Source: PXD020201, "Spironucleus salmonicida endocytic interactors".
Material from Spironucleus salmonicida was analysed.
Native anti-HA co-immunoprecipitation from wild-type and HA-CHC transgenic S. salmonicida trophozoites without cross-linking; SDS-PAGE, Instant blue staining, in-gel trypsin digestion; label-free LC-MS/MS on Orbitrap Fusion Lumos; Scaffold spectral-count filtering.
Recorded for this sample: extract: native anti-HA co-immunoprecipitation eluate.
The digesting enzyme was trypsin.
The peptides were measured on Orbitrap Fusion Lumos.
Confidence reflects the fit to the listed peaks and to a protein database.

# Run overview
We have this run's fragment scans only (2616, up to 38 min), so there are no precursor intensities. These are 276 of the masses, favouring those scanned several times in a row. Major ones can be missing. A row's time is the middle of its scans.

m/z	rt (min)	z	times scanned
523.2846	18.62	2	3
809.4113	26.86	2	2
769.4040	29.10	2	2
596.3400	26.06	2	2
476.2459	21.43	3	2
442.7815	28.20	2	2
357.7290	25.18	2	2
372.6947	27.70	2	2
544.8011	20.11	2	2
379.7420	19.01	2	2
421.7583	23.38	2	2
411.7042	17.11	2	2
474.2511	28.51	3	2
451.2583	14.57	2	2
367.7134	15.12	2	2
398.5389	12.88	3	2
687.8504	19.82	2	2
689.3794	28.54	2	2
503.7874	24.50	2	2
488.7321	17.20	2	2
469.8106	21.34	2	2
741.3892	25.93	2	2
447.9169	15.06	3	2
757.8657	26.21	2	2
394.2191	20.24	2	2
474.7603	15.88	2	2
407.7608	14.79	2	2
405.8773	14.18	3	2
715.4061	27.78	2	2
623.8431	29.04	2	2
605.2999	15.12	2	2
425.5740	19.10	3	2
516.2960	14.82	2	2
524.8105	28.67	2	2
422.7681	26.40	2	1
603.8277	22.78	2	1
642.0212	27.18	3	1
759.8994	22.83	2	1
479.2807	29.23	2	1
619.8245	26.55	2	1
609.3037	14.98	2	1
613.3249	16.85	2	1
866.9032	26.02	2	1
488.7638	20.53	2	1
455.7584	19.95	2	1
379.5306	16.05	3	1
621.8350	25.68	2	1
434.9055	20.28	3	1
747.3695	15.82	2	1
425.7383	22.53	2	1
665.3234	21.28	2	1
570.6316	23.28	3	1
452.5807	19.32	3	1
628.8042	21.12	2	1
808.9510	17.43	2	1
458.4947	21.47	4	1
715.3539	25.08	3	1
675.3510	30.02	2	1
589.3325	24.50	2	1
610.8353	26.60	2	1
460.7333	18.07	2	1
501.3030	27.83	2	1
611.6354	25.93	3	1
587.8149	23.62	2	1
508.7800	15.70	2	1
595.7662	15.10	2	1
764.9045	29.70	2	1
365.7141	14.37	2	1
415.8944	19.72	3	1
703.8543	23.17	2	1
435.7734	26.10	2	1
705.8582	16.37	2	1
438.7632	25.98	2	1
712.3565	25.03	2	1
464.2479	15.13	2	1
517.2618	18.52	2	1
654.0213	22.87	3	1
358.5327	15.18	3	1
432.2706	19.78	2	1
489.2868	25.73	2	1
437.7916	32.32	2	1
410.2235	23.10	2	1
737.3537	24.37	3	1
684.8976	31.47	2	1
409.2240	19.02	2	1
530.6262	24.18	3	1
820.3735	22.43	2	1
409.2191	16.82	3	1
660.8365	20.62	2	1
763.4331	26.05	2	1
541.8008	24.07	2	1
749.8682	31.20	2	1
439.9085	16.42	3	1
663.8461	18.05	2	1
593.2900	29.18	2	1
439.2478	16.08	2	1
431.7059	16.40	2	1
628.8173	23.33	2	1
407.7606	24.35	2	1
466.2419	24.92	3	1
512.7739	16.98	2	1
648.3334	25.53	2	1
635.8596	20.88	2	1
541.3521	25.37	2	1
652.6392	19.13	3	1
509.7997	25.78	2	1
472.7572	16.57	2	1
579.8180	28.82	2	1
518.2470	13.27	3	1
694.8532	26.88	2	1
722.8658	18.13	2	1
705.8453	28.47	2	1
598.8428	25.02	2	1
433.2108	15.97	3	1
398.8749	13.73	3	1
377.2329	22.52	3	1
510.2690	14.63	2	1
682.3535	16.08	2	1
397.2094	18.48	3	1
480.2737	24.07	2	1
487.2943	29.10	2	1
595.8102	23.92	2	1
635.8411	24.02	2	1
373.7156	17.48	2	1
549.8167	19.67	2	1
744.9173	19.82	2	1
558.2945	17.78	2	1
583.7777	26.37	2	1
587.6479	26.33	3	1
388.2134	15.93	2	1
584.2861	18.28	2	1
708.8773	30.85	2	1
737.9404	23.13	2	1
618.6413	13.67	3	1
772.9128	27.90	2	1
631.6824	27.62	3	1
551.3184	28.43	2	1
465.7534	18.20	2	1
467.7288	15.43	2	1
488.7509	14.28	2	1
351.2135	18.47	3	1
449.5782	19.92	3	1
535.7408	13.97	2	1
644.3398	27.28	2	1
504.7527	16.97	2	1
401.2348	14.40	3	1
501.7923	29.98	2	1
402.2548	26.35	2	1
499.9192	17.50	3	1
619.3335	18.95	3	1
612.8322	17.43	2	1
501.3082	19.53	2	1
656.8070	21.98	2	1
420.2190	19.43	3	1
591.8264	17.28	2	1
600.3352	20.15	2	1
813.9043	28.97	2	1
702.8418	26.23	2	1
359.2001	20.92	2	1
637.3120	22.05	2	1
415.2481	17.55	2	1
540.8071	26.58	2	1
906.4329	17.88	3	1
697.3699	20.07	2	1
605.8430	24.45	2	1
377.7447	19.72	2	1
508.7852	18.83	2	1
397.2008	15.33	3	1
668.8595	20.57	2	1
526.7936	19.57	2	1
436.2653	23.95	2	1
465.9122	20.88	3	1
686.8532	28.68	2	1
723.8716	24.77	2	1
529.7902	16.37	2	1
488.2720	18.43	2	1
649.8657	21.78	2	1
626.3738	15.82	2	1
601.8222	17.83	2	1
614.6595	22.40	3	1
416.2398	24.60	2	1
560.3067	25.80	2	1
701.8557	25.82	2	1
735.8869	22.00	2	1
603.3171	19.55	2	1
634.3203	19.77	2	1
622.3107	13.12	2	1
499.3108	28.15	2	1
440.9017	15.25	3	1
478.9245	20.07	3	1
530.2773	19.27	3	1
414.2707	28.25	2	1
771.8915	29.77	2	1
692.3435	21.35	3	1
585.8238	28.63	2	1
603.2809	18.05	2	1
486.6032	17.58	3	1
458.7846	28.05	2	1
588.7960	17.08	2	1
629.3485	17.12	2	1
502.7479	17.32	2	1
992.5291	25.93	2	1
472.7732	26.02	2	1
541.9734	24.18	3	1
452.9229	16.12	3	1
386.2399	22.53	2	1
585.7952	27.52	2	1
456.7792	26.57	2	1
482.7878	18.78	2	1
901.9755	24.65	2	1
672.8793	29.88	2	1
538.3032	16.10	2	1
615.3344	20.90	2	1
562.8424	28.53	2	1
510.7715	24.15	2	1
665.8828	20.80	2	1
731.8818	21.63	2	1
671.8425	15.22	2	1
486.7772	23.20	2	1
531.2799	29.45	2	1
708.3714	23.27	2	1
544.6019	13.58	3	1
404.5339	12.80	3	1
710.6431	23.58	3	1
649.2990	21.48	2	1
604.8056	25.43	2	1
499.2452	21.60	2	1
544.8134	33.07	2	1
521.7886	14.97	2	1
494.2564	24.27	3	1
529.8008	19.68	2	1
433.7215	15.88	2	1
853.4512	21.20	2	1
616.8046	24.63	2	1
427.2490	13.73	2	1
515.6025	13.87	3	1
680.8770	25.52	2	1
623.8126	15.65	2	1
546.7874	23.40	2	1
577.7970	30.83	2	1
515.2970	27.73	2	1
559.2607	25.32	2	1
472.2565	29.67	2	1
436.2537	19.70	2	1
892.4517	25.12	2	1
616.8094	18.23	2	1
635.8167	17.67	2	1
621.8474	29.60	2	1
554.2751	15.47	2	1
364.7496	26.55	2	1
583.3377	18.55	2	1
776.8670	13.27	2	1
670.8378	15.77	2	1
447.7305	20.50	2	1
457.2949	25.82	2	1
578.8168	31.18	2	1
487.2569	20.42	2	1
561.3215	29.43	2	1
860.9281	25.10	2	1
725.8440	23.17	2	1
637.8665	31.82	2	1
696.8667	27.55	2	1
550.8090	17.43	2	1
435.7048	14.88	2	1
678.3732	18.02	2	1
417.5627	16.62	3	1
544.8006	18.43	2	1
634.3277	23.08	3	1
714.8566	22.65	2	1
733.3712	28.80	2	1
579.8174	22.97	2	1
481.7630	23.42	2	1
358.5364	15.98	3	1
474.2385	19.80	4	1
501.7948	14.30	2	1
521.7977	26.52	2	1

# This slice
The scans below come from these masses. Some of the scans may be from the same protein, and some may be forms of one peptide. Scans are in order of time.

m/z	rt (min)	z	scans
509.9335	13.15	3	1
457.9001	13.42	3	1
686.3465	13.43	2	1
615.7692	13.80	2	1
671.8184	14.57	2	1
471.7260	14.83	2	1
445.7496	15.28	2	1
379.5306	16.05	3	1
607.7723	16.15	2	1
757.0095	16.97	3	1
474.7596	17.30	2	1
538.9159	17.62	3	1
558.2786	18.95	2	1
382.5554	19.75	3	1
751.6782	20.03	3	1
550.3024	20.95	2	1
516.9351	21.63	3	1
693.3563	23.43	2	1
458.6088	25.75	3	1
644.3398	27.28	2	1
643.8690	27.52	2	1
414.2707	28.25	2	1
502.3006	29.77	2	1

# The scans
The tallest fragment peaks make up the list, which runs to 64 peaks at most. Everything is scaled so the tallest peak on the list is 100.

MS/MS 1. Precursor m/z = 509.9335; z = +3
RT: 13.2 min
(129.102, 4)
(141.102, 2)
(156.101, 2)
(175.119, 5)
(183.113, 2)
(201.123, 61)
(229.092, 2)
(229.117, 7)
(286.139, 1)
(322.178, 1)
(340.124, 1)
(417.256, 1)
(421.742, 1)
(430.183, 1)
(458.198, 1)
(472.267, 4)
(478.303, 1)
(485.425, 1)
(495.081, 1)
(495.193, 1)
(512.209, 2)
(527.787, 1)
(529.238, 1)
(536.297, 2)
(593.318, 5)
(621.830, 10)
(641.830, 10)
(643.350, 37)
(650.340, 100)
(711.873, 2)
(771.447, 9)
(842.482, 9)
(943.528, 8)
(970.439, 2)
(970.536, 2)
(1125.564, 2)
Assigned peaks:
175.12,y1
417.26,y3
643.35,y5
322.18,y5++
771.45,y6
842.48,y7
421.74,y7++
943.53,y8
472.27,y8++
536.30,y9++
593.32,y10++
621.83,y11++
650.34,y12++
229.12,b2
286.14,b3
527.79,y9-NH3++
641.83,y12-NH3++
201.12,a2
229.09,GGN internal
Peptide call: DLGGNQTAKPENKR, confident, 99%

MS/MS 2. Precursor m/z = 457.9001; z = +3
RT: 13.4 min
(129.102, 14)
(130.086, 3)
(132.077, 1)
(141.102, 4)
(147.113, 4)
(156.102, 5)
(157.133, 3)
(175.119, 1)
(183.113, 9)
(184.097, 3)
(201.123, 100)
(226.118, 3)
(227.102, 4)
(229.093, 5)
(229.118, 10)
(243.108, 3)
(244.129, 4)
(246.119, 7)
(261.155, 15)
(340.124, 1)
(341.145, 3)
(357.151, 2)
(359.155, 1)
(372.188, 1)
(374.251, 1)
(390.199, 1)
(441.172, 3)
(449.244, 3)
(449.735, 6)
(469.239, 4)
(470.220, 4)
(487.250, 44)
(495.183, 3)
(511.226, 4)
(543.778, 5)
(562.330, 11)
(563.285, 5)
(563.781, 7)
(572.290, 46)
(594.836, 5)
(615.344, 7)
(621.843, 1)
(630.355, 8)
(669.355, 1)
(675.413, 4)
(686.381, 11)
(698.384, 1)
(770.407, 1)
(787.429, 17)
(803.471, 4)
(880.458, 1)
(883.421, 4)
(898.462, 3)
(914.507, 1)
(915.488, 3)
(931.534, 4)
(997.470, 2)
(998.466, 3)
Relative to scan 1, the neutral mass is about 156.10 Da lighter. Shared peaks include scan 1's b2. Moved by the same mass, divided by the ion's charge: scan 1's y3 to 261.16 (y2 here), y5 to 487.25 (y4 here), y5++ to 244.13 (y4++ here), y6 to 615.34 (y5 here), y7 to 686.38 (y6 here).
Assigned peaks:
147.11,y1
261.16,y2
390.20,y3
487.25,y4
244.13,y4++
615.34,y5
686.38,y6
787.43,y7
915.49,y8
543.78,y10++
572.29,y11++
229.12,b2
129.10,y1-H2O
130.09,y1-NH3
372.19,y3-H2O
469.24,y4-H2O
470.22,y4-NH3
669.36,y6-NH3
770.41,y7-NH3
898.46,y8-NH3
449.24,y8-H2O++
449.74,y8-NH3++
563.29,y11-H2O++
563.78,y11-NH3++
201.12,a2
227.10,PE internal
229.09,GGN internal
243.11,NQ internal
341.15,PEN internal
357.15,GGNQ internal
Peptide call: DLGGNQTAKPENK, confident, 99%

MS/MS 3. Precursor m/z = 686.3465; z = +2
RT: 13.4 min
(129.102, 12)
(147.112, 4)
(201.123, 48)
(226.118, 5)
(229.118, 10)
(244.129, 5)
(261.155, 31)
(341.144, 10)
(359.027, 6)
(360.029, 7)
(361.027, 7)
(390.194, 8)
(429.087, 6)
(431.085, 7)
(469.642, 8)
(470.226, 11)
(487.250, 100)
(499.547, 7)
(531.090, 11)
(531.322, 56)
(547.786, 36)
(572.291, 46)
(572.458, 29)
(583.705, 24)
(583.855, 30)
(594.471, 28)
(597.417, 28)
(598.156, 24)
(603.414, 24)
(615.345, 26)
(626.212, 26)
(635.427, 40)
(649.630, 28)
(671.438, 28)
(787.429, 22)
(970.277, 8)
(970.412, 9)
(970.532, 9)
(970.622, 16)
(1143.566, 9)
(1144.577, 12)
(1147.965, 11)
The same neutral mass as scan 2, in a different charge state and at about the same time. Recurring here: scan 2's b2, y1, y2, y3, y4, y5, y7 and y11++.
Assigned peaks:
147.11,y1
261.16,y2
390.19,y3
487.25,y4
615.35,y5
787.43,y7
1143.57,y11
572.29,y11++
229.12,b2
129.10,y1-H2O
244.13,y2-NH3
470.23,y4-NH3
201.12,a2
341.14,PEN internal
1144.58,y11 isotope
Peptide call: DLGGNQTAKPENK, confident, 99%

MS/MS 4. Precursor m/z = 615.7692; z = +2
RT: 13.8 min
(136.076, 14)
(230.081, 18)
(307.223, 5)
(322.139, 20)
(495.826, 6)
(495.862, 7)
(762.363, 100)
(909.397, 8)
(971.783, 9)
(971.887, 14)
Assigned peaks:
762.36,y7
909.40,y8
322.14,b3
136.08,immonium Y
Peptide call: SAYM(ox)PSSNTEK, possible, 60%

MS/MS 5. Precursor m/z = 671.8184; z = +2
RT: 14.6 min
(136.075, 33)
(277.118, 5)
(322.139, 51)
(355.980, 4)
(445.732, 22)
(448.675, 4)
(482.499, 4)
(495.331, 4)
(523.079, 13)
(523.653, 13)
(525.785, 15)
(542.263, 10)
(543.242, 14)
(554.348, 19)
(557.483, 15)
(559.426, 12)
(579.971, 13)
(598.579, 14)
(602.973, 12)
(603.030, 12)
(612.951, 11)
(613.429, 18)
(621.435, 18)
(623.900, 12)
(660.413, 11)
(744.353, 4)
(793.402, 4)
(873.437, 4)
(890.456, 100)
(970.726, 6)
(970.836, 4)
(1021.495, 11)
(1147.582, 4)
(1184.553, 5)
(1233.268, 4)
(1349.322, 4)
Assigned peaks:
793.40,y7
890.46,y8
445.73,y8++
1021.50,y9
1184.55,y10
322.14,b3
136.08,immonium Y
Peptide call: SAYMPSSNTEKK, probable, 90%

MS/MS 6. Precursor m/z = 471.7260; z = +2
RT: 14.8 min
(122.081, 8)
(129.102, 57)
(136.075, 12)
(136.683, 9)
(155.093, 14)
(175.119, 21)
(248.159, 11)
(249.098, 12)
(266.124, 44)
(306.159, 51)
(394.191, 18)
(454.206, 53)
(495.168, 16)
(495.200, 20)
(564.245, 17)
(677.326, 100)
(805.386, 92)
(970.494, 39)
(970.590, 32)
Assigned peaks:
175.12,y1
306.16,y2
564.25,y4
677.33,y5
805.39,y6
266.12,b2
394.19,y6-H2O++
249.10,b2-NH3
Peptide call: HQLEEMR, confident, 99%

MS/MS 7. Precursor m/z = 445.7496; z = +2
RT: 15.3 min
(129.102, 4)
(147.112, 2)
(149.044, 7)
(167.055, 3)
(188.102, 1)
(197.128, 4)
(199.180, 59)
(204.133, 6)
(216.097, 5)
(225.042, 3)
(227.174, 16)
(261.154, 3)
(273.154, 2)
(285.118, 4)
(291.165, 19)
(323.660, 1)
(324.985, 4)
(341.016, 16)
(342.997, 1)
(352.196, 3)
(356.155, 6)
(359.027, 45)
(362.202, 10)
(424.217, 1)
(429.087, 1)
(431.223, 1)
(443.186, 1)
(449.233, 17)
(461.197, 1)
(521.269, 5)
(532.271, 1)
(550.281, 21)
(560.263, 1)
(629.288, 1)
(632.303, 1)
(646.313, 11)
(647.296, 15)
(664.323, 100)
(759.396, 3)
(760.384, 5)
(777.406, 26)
Assigned peaks:
147.11,y1
204.13,y2
291.17,y3
362.20,y4
449.23,y5
550.28,y6
664.32,y7
777.41,y8
227.17,b2
129.10,y1-H2O
273.15,y3-H2O
431.22,y5-H2O
532.27,y6-H2O
646.31,y7-H2O
647.30,y7-NH3
323.66,y7-H2O++
759.40,y8-H2O
760.38,y8-NH3
199.18,a2
188.10,NT-CO internal
216.10,NT internal
Peptide call: LLNTSASGK, confident, 99%

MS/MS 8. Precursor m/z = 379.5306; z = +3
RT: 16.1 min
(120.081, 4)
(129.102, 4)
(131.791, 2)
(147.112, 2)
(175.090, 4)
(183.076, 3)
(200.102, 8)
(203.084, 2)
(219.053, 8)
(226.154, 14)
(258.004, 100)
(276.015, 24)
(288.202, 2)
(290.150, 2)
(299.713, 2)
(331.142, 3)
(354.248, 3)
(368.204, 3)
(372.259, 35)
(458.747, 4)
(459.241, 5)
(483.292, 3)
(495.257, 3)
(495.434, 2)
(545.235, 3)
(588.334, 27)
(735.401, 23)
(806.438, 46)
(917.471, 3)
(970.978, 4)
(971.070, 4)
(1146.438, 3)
Assigned peaks:
147.11,y1
372.26,y3
588.33,y5
735.40,y6
368.20,y6++
806.44,y7
203.08,b2
331.14,b3
129.10,y1-H2O
354.25,y3-H2O
483.29,y4-H2O
917.47,y8-NH3
458.75,y8-H2O++
459.24,y8-NH3++
175.09,a2
200.10,AQ internal
226.15,PK internal
120.08,immonium F
Peptide call: MAQAFSEPKK, confident, 99%

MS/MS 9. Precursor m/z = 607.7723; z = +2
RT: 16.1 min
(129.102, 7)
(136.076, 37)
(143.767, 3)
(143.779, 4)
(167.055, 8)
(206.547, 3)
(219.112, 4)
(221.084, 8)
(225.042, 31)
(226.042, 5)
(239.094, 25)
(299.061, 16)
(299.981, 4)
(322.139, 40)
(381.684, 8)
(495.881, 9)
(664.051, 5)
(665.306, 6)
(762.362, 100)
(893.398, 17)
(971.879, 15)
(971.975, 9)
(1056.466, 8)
Relative to scan 5, this peptide measures about 128.09 Da lighter. Recurring here: scan 5's b3. Moved by the same mass, divided by the ion's charge: scan 5's y7 to 665.31 (y6 here), y8 to 762.36 (y7 here), y8++ to 381.68 (y7++ here), y9 to 893.40 (y8 here), y10 to 1056.47 (y9 here).
Assigned peaks:
665.31,y6
762.36,y7
381.68,y7++
893.40,y8
1056.47,y9
322.14,b3
129.10,y1-H2O
136.08,immonium Y
Peptide call: SAYMPSSNTEK, probable, 90%

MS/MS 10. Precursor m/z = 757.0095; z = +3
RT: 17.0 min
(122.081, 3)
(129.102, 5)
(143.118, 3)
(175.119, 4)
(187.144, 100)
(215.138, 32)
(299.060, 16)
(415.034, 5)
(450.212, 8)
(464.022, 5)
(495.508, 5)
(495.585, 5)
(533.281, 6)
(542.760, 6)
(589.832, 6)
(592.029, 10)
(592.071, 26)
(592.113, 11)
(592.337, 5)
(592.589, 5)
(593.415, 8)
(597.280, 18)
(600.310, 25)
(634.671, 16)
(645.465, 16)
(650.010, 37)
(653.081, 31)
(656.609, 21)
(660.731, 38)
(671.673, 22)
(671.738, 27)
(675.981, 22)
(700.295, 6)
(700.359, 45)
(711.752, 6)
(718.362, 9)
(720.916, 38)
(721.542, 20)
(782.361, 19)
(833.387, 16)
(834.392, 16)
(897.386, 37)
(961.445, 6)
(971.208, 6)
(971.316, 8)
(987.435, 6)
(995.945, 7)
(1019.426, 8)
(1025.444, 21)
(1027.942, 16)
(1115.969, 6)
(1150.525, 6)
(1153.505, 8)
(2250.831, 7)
Assigned peaks:
175.12,y1
450.21,y3
597.28,y4
782.36,y6
897.39,y7
1025.44,y8
1153.51,y9
1027.94,y17++
215.14,b2
533.28,y4-CH4SO
718.36,y6-CH4SO
833.39,y7-CH4SO
961.45,y8-CH4SO
995.95,y17-CH4SO++
1019.43,y17-NH3++
187.14,a2
834.39,y7-CH4SO isotope
Peptide call: TLEDEKANSQQQDNAFQM(ox)R, probable, 90%

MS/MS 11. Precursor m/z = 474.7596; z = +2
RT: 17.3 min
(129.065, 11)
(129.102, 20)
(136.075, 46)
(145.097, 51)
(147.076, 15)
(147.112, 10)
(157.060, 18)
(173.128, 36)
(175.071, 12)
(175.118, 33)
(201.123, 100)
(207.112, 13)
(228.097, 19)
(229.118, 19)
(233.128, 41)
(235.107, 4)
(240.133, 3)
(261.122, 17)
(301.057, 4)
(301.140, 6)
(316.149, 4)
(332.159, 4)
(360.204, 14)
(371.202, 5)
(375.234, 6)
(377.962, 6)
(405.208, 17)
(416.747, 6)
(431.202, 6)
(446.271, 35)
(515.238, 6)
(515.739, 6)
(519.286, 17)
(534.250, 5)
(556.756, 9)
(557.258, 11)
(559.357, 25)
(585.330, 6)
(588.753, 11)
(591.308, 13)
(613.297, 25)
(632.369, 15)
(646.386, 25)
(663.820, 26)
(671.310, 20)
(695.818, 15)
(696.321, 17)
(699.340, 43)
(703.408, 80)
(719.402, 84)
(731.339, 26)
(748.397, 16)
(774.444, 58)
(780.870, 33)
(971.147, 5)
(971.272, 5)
Assigned peaks:
175.12,y1
375.23,y3
446.27,y4
559.36,y5
646.39,y6
703.41,y7
774.44,y8
175.07,b2
157.06,b2-H2O
228.10,b3-H2O
147.08,a2
Peptide call: SSAGSLATVR, confident, 99%

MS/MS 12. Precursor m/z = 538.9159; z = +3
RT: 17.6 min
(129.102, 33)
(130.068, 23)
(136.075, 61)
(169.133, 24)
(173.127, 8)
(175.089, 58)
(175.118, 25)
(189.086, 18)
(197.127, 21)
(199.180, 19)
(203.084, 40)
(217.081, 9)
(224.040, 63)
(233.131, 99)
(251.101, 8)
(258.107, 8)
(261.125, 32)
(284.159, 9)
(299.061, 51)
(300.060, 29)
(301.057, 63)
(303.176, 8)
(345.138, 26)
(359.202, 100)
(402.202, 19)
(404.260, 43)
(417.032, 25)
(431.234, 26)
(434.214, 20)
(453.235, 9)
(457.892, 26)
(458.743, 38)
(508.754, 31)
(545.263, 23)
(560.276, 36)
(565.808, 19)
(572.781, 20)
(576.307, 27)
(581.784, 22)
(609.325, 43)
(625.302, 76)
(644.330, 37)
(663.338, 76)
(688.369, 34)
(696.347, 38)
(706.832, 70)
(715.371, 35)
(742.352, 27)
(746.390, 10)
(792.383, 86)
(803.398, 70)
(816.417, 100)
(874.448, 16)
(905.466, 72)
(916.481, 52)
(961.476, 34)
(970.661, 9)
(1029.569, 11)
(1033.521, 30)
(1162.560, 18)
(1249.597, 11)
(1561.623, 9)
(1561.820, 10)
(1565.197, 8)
Assigned peaks:
175.12,y1
404.26,y3
576.31,y5
663.34,y6
792.38,y7
905.47,y8
453.24,y8++
1033.52,y9
1162.56,y10
581.78,y10++
1249.60,y11
625.30,y11++
706.83,y12++
742.35,y13++
203.08,b2
508.75,y9-NH3++
572.78,y10-H2O++
175.09,a2
345.14,SEQ internal
136.08,immonium Y
Peptide call: MAYSEQLESGDKTR, probable, 90%
Another precursor seems to contribute: M(ox)ITAVADPSR, 2+, precursor 538.77. Ions: b2 261.13, y3 359.20, y5 545.26, y6 644.33, y7 715.37, y8 816.42

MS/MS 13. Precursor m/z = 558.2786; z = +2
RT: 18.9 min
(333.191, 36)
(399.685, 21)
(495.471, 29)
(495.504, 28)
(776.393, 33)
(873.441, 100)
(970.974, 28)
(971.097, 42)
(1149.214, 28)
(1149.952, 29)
Assigned peaks:
333.19,y2
776.39,y6
873.44,y7
Peptide call: QNPSQVEWK, probable, 90%

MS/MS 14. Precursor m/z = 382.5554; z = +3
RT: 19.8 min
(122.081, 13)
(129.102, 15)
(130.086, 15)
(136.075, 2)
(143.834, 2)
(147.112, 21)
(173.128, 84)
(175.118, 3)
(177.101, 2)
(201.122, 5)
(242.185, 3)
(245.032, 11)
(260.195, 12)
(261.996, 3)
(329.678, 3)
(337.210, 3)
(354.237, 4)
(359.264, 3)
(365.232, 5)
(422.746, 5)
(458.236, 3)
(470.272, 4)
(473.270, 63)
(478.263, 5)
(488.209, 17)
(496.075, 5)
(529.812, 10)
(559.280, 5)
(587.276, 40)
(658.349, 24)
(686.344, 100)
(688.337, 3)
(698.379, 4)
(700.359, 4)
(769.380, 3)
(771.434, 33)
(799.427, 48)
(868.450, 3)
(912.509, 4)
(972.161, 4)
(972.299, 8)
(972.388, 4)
Assigned peaks:
147.11,y1
260.20,y2
359.26,y3
365.23,y6++
422.75,y7++
473.27,y8++
529.81,y9++
201.12,b2
129.10,y1-H2O
130.09,y1-NH3
242.19,y2-H2O
769.38,b7-H2O
868.45,b8-H2O
173.13,a2
470.27,RDVV internal
488.21,TDRD internal
Peptide call: SLTDRDVVIK, confident, 99%

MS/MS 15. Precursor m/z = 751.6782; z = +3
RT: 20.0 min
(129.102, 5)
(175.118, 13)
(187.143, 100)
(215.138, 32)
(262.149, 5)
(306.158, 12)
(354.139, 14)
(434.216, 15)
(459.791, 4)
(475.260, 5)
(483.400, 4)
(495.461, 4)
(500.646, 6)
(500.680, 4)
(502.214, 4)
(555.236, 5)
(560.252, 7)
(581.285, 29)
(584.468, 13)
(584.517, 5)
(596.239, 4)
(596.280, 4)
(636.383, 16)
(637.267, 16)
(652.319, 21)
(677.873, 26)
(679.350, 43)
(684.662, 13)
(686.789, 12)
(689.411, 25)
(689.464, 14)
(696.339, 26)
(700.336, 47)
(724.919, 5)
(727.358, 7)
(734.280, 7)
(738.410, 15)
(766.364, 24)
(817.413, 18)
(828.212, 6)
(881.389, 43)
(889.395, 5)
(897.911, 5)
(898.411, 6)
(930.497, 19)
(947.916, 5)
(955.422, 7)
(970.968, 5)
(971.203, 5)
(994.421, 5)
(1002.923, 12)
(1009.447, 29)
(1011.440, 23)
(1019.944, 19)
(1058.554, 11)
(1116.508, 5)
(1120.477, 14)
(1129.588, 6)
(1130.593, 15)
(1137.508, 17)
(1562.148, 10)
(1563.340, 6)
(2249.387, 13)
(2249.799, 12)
Relative to scan 10, the neutral mass is about 15.99 Da lighter. The peaks in common include scan 10's b2 and y1. Shifted by that mass: that scan's y3 to 434.22, y4 to 581.29, y6 to 766.36, y7 to 881.39, y8 to 1009.45.
Assigned peaks:
175.12,y1
306.16,y2
434.22,y3
581.29,y4
652.32,y5
766.36,y6
881.39,y7
1009.45,y8
1137.51,y9
897.91,y15++
955.42,y16++
1019.94,y17++
215.14,b2
1116.51,b10
1120.48,y9-NH3
560.25,y9-H2O++
889.40,y15-NH3++
187.14,a2
502.21,EDEK internal
898.41,y15++ isotope
Peptide call: TLEDEKANSQQQDNAFQMR, confident, 99%

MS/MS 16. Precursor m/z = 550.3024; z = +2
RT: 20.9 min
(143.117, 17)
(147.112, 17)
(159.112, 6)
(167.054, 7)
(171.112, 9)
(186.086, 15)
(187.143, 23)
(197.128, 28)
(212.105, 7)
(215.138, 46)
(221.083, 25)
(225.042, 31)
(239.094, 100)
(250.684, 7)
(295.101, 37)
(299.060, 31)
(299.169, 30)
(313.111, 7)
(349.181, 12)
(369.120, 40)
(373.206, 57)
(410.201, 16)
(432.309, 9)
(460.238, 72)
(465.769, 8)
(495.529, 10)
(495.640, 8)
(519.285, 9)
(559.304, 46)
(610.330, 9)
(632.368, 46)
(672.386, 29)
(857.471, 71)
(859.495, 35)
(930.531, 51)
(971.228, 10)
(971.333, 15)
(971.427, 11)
Assigned peaks:
147.11,y1
373.21,y3
460.24,y4
559.30,y5
672.39,y6
857.47,y8
410.20,b4-H2O
215.14,a2
299.17,IGQ internal
Peptide call: EIGQIVSPEK, confident, 98%
Another precursor seems to contribute: AVANLLDRTK, 2+, precursor 550.82. Ions: b2 171.11, y4 519.29, y5 632.37, y7 859.50, y8 930.53

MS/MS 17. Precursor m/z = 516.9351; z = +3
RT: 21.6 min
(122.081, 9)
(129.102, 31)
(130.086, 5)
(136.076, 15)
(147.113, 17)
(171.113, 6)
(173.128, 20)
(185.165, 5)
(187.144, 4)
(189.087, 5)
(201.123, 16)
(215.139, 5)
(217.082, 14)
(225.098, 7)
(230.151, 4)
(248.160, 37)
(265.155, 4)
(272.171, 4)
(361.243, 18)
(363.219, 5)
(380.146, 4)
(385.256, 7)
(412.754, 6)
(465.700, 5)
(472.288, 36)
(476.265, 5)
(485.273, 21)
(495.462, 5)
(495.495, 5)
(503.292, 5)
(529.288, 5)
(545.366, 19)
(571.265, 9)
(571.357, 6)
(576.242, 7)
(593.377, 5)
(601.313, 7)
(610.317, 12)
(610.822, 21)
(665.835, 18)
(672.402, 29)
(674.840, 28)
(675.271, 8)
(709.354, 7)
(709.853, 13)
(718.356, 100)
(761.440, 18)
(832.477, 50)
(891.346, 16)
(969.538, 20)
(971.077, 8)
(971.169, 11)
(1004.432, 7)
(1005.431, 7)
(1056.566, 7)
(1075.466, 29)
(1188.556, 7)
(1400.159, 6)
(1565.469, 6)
Assigned peaks:
147.11,y1
248.16,y2
361.24,y3
545.37,y5
761.44,y7
832.48,y8
969.54,y9
485.27,y9++
1056.57,y10
610.32,y11++
674.84,y12++
718.36,y13++
201.12,b2
1004.43,b9
1188.56,b11
129.10,y1-H2O
130.09,y1-NH3
230.15,y2-H2O
476.27,y9-H2O++
601.31,y11-H2O++
665.84,y12-H2O++
709.35,y13-H2O++
173.13,a2
187.14,LT-CO internal
189.09,SE-CO internal
215.14,LT internal
217.08,SE internal
225.10,SH internal
380.15,SEY internal
136.08,immonium Y
1005.43,b9 isotope
Peptide call: ISEYSHATDLALTK, confident, 99%

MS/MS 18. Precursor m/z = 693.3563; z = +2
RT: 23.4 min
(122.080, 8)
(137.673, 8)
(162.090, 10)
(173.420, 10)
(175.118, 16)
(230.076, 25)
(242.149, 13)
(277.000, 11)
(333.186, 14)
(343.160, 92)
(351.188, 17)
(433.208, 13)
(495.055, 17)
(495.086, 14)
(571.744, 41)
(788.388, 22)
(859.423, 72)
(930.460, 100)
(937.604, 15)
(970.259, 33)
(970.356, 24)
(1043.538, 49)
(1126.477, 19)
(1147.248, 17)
Assigned peaks:
175.12,y1
788.39,y6
859.42,y7
930.46,y8
1043.54,y9
230.08,b2
343.16,b3
Peptide call: NDLLAAQNEELR, confident, 99%

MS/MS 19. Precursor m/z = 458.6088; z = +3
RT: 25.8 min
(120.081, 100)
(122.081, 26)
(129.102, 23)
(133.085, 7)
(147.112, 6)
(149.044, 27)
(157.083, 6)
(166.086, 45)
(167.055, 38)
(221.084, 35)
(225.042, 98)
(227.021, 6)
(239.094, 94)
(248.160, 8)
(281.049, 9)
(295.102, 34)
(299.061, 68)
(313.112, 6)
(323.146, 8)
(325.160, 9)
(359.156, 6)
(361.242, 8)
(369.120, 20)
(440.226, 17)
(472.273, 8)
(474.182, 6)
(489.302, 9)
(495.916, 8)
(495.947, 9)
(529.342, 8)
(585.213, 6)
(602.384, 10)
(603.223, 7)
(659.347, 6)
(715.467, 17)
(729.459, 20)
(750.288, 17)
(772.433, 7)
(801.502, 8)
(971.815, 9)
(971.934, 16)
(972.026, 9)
Assigned peaks:
147.11,y1
248.16,y2
361.24,y3
489.30,y4
602.38,y5
715.47,y6
659.35,b6
772.43,b7
129.10,y1-H2O
472.27,y4-NH3
120.08,immonium F
Peptide call: FKPSAQLIQLTK, probable, 95%

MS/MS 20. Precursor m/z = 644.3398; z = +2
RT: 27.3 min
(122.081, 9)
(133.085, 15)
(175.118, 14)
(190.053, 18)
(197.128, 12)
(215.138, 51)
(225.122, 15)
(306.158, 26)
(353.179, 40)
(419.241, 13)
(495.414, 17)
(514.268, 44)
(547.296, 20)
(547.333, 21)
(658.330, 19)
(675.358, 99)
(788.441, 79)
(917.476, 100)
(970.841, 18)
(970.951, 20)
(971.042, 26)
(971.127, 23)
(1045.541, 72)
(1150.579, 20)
Assigned peaks:
175.12,y1
306.16,y2
419.24,y3
547.30,y4
675.36,y5
788.44,y6
917.48,y7
1045.54,y8
658.33,y5-NH3
514.27,y8-H2O++
225.12,b2-H2O
353.18,b3-H2O
215.14,a2
Peptide call: EIQEIQQLMR, confident, 99%

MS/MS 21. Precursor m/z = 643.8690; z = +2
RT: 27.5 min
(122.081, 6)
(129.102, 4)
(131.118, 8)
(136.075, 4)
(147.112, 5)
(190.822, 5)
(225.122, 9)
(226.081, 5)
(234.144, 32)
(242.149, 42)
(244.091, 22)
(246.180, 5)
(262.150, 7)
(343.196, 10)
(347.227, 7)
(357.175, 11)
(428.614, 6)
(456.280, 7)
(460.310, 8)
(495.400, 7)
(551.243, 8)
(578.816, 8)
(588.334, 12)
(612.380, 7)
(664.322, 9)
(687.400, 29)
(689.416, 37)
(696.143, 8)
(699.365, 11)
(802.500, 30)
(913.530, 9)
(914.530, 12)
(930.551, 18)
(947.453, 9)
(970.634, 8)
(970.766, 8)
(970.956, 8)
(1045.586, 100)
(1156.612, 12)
Assigned peaks:
147.11,y1
234.14,y2
347.23,y3
460.31,y4
689.42,y6
802.50,y7
930.55,y8
1045.59,y9
242.15,b2
357.18,b3
699.37,b6
129.10,y1-H2O
913.53,y8-NH3
1156.61,y10-NH3
578.82,y10-NH3++
225.12,b2-NH3
244.09,QD internal
343.20,QLT internal
456.28,LTQL internal
Peptide call: LQDQLTQLISK, confident, 99%

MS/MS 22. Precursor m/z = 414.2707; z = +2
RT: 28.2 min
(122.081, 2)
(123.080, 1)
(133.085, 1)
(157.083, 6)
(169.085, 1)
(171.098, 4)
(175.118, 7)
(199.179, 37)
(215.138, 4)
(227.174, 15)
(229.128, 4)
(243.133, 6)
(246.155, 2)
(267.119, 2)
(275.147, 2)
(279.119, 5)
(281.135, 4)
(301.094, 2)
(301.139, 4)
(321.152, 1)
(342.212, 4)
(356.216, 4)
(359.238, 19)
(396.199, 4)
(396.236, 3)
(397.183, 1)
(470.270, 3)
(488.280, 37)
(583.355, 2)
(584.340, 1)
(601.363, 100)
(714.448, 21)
Assigned peaks:
175.12,y1
246.16,y2
359.24,y3
488.28,y4
601.36,y5
714.45,y6
227.17,b2
229.13,y2-NH3
342.21,y3-NH3
470.27,y4-H2O
583.36,y5-H2O
584.34,y5-NH3
199.18,a2
215.14,IE-CO internal
243.13,IE internal
356.22,LIE internal
Peptide call: LLIELAR, confident, 99%

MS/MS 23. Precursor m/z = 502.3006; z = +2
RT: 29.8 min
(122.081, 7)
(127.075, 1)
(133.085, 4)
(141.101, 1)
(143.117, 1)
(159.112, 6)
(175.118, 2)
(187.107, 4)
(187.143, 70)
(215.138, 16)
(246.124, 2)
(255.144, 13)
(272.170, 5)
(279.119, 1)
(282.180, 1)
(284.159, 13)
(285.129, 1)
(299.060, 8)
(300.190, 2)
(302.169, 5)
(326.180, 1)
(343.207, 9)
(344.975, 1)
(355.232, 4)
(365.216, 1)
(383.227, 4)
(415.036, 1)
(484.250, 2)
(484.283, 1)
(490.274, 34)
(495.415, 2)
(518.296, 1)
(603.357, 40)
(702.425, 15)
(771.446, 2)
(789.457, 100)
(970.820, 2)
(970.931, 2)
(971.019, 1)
Assigned peaks:
175.12,y1
272.17,y2
343.21,y3
490.27,y4
603.36,y5
702.43,y6
789.46,y7
215.14,b2
302.17,b3
255.14,y2-NH3
326.18,y3-NH3
771.45,y7-H2O
284.16,b3-H2O
383.23,b4-H2O
187.14,a2
159.11,SV-CO internal
187.11,SV internal
282.18,LSV-H2O internal
300.19,LSV internal
Peptide call: TLSVLFAPR, confident, 99%

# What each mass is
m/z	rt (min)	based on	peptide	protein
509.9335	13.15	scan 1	DLGGNQTAKPENKR	Dynein regulatory complex protein 1/2 N-terminal domain-containing protein (V6LJG3)
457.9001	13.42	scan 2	DLGGNQTAKPENK	Dynein regulatory complex protein 1/2 N-terminal domain-containing protein (V6LJG3)
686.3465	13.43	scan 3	DLGGNQTAKPENK	Dynein regulatory complex protein 1/2 N-terminal domain-containing protein (V6LJG3)
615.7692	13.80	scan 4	SAYM(ox)PSSNTEK (uncertain)	V-SNARE N-terminal domain-containing protein (V6LYS6), if the peptide is right
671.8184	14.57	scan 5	SAYMPSSNTEKK	V-SNARE N-terminal domain-containing protein (V6LYS6)
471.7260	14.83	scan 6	HQLEEMR	Dynein regulatory complex protein 1/2 N-terminal domain-containing protein (V6LJG3)
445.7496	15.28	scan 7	LLNTSASGK	Kinase, SCY1 (V6LEZ7)
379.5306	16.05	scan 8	MAQAFSEPKK	Kinase, SCY1 (V6LEZ7)
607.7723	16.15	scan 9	SAYMPSSNTEK	V-SNARE N-terminal domain-containing protein (V6LYS6)
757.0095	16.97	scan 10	TLEDEKANSQQQDNAFQM(ox)R	Dynein regulatory complex protein 1/2 N-terminal domain-containing protein (V6LJG3)
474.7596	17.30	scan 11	SSAGSLATVR	Dual specificity phosphatase (V6LVH8)
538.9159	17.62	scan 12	MAYSEQLESGDKTR	Kinase, SCY1 (V6LEZ7)
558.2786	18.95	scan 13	QNPSQVEWK	Dual specificity phosphatase (V6LVH8)
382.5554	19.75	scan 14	SLTDRDVVIK	Dynein regulatory complex protein 1/2 N-terminal domain-containing protein (V6LJG3)
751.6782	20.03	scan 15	TLEDEKANSQQQDNAFQMR	Dynein regulatory complex protein 1/2 N-terminal domain-containing protein (V6LJG3)
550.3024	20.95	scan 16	EIGQIVSPEK	Dynein regulatory complex protein 1/2 N-terminal domain-containing protein (V6LJG3)
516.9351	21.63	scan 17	ISEYSHATDLALTK	V-SNARE N-terminal domain-containing protein (V6LYS6)
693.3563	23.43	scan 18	NDLLAAQNEELR	Dynein regulatory complex protein 1/2 N-terminal domain-containing protein (V6LJG3)
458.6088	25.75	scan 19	FKPSAQLIQLTK	V-SNARE N-terminal domain-containing protein (V6LYS6)
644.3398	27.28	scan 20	EIQEIQQLMR	Dual specificity phosphatase (V6LVH8)
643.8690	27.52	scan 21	LQDQLTQLISK	Dynein regulatory complex protein 1/2 N-terminal domain-containing protein (V6LJG3)
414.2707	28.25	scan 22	LLIELAR	Dynein regulatory complex protein 1/2 N-terminal domain-containing protein (V6LJG3)
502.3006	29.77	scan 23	TLSVLFAPR	Kinase, SCY1 (V6LEZ7)

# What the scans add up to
- Scans 1, 2, 3, 6, 10, 14, 15, 16, 18, 21 and 22: 9 peptides of Dynein regulatory complex protein 1/2 N-terminal domain-containing protein (SS50377_15521, V6LJG3). These scans cover residues 105-123, 149-158, 282-288, 326-336, 479-485, 564-577, 592-601 and 629-640 of its 674 residues.
- Scans 5, 9, 17 and 19: 4 peptides of V-SNARE N-terminal domain-containing protein (SS50377_13960, V6LYS6). These scans cover residues 16-27, 112-123 and 361-374 of its 541 residues. Scan 4 may belong here too.
- Scans 7, 8, 12 and 23: 4 peptides of Kinase, SCY1 (SS50377_17229, V6LEZ7). These scans cover residues 586-595, 619-627, 688-696 and 700-713 of its 779 residues.
- Scans 11, 13 and 20: 3 peptides of Dual specificity phosphatase (SS50377_11212, V6LVH8). These scans cover residues 102-111 and 548-566 of its 621 residues.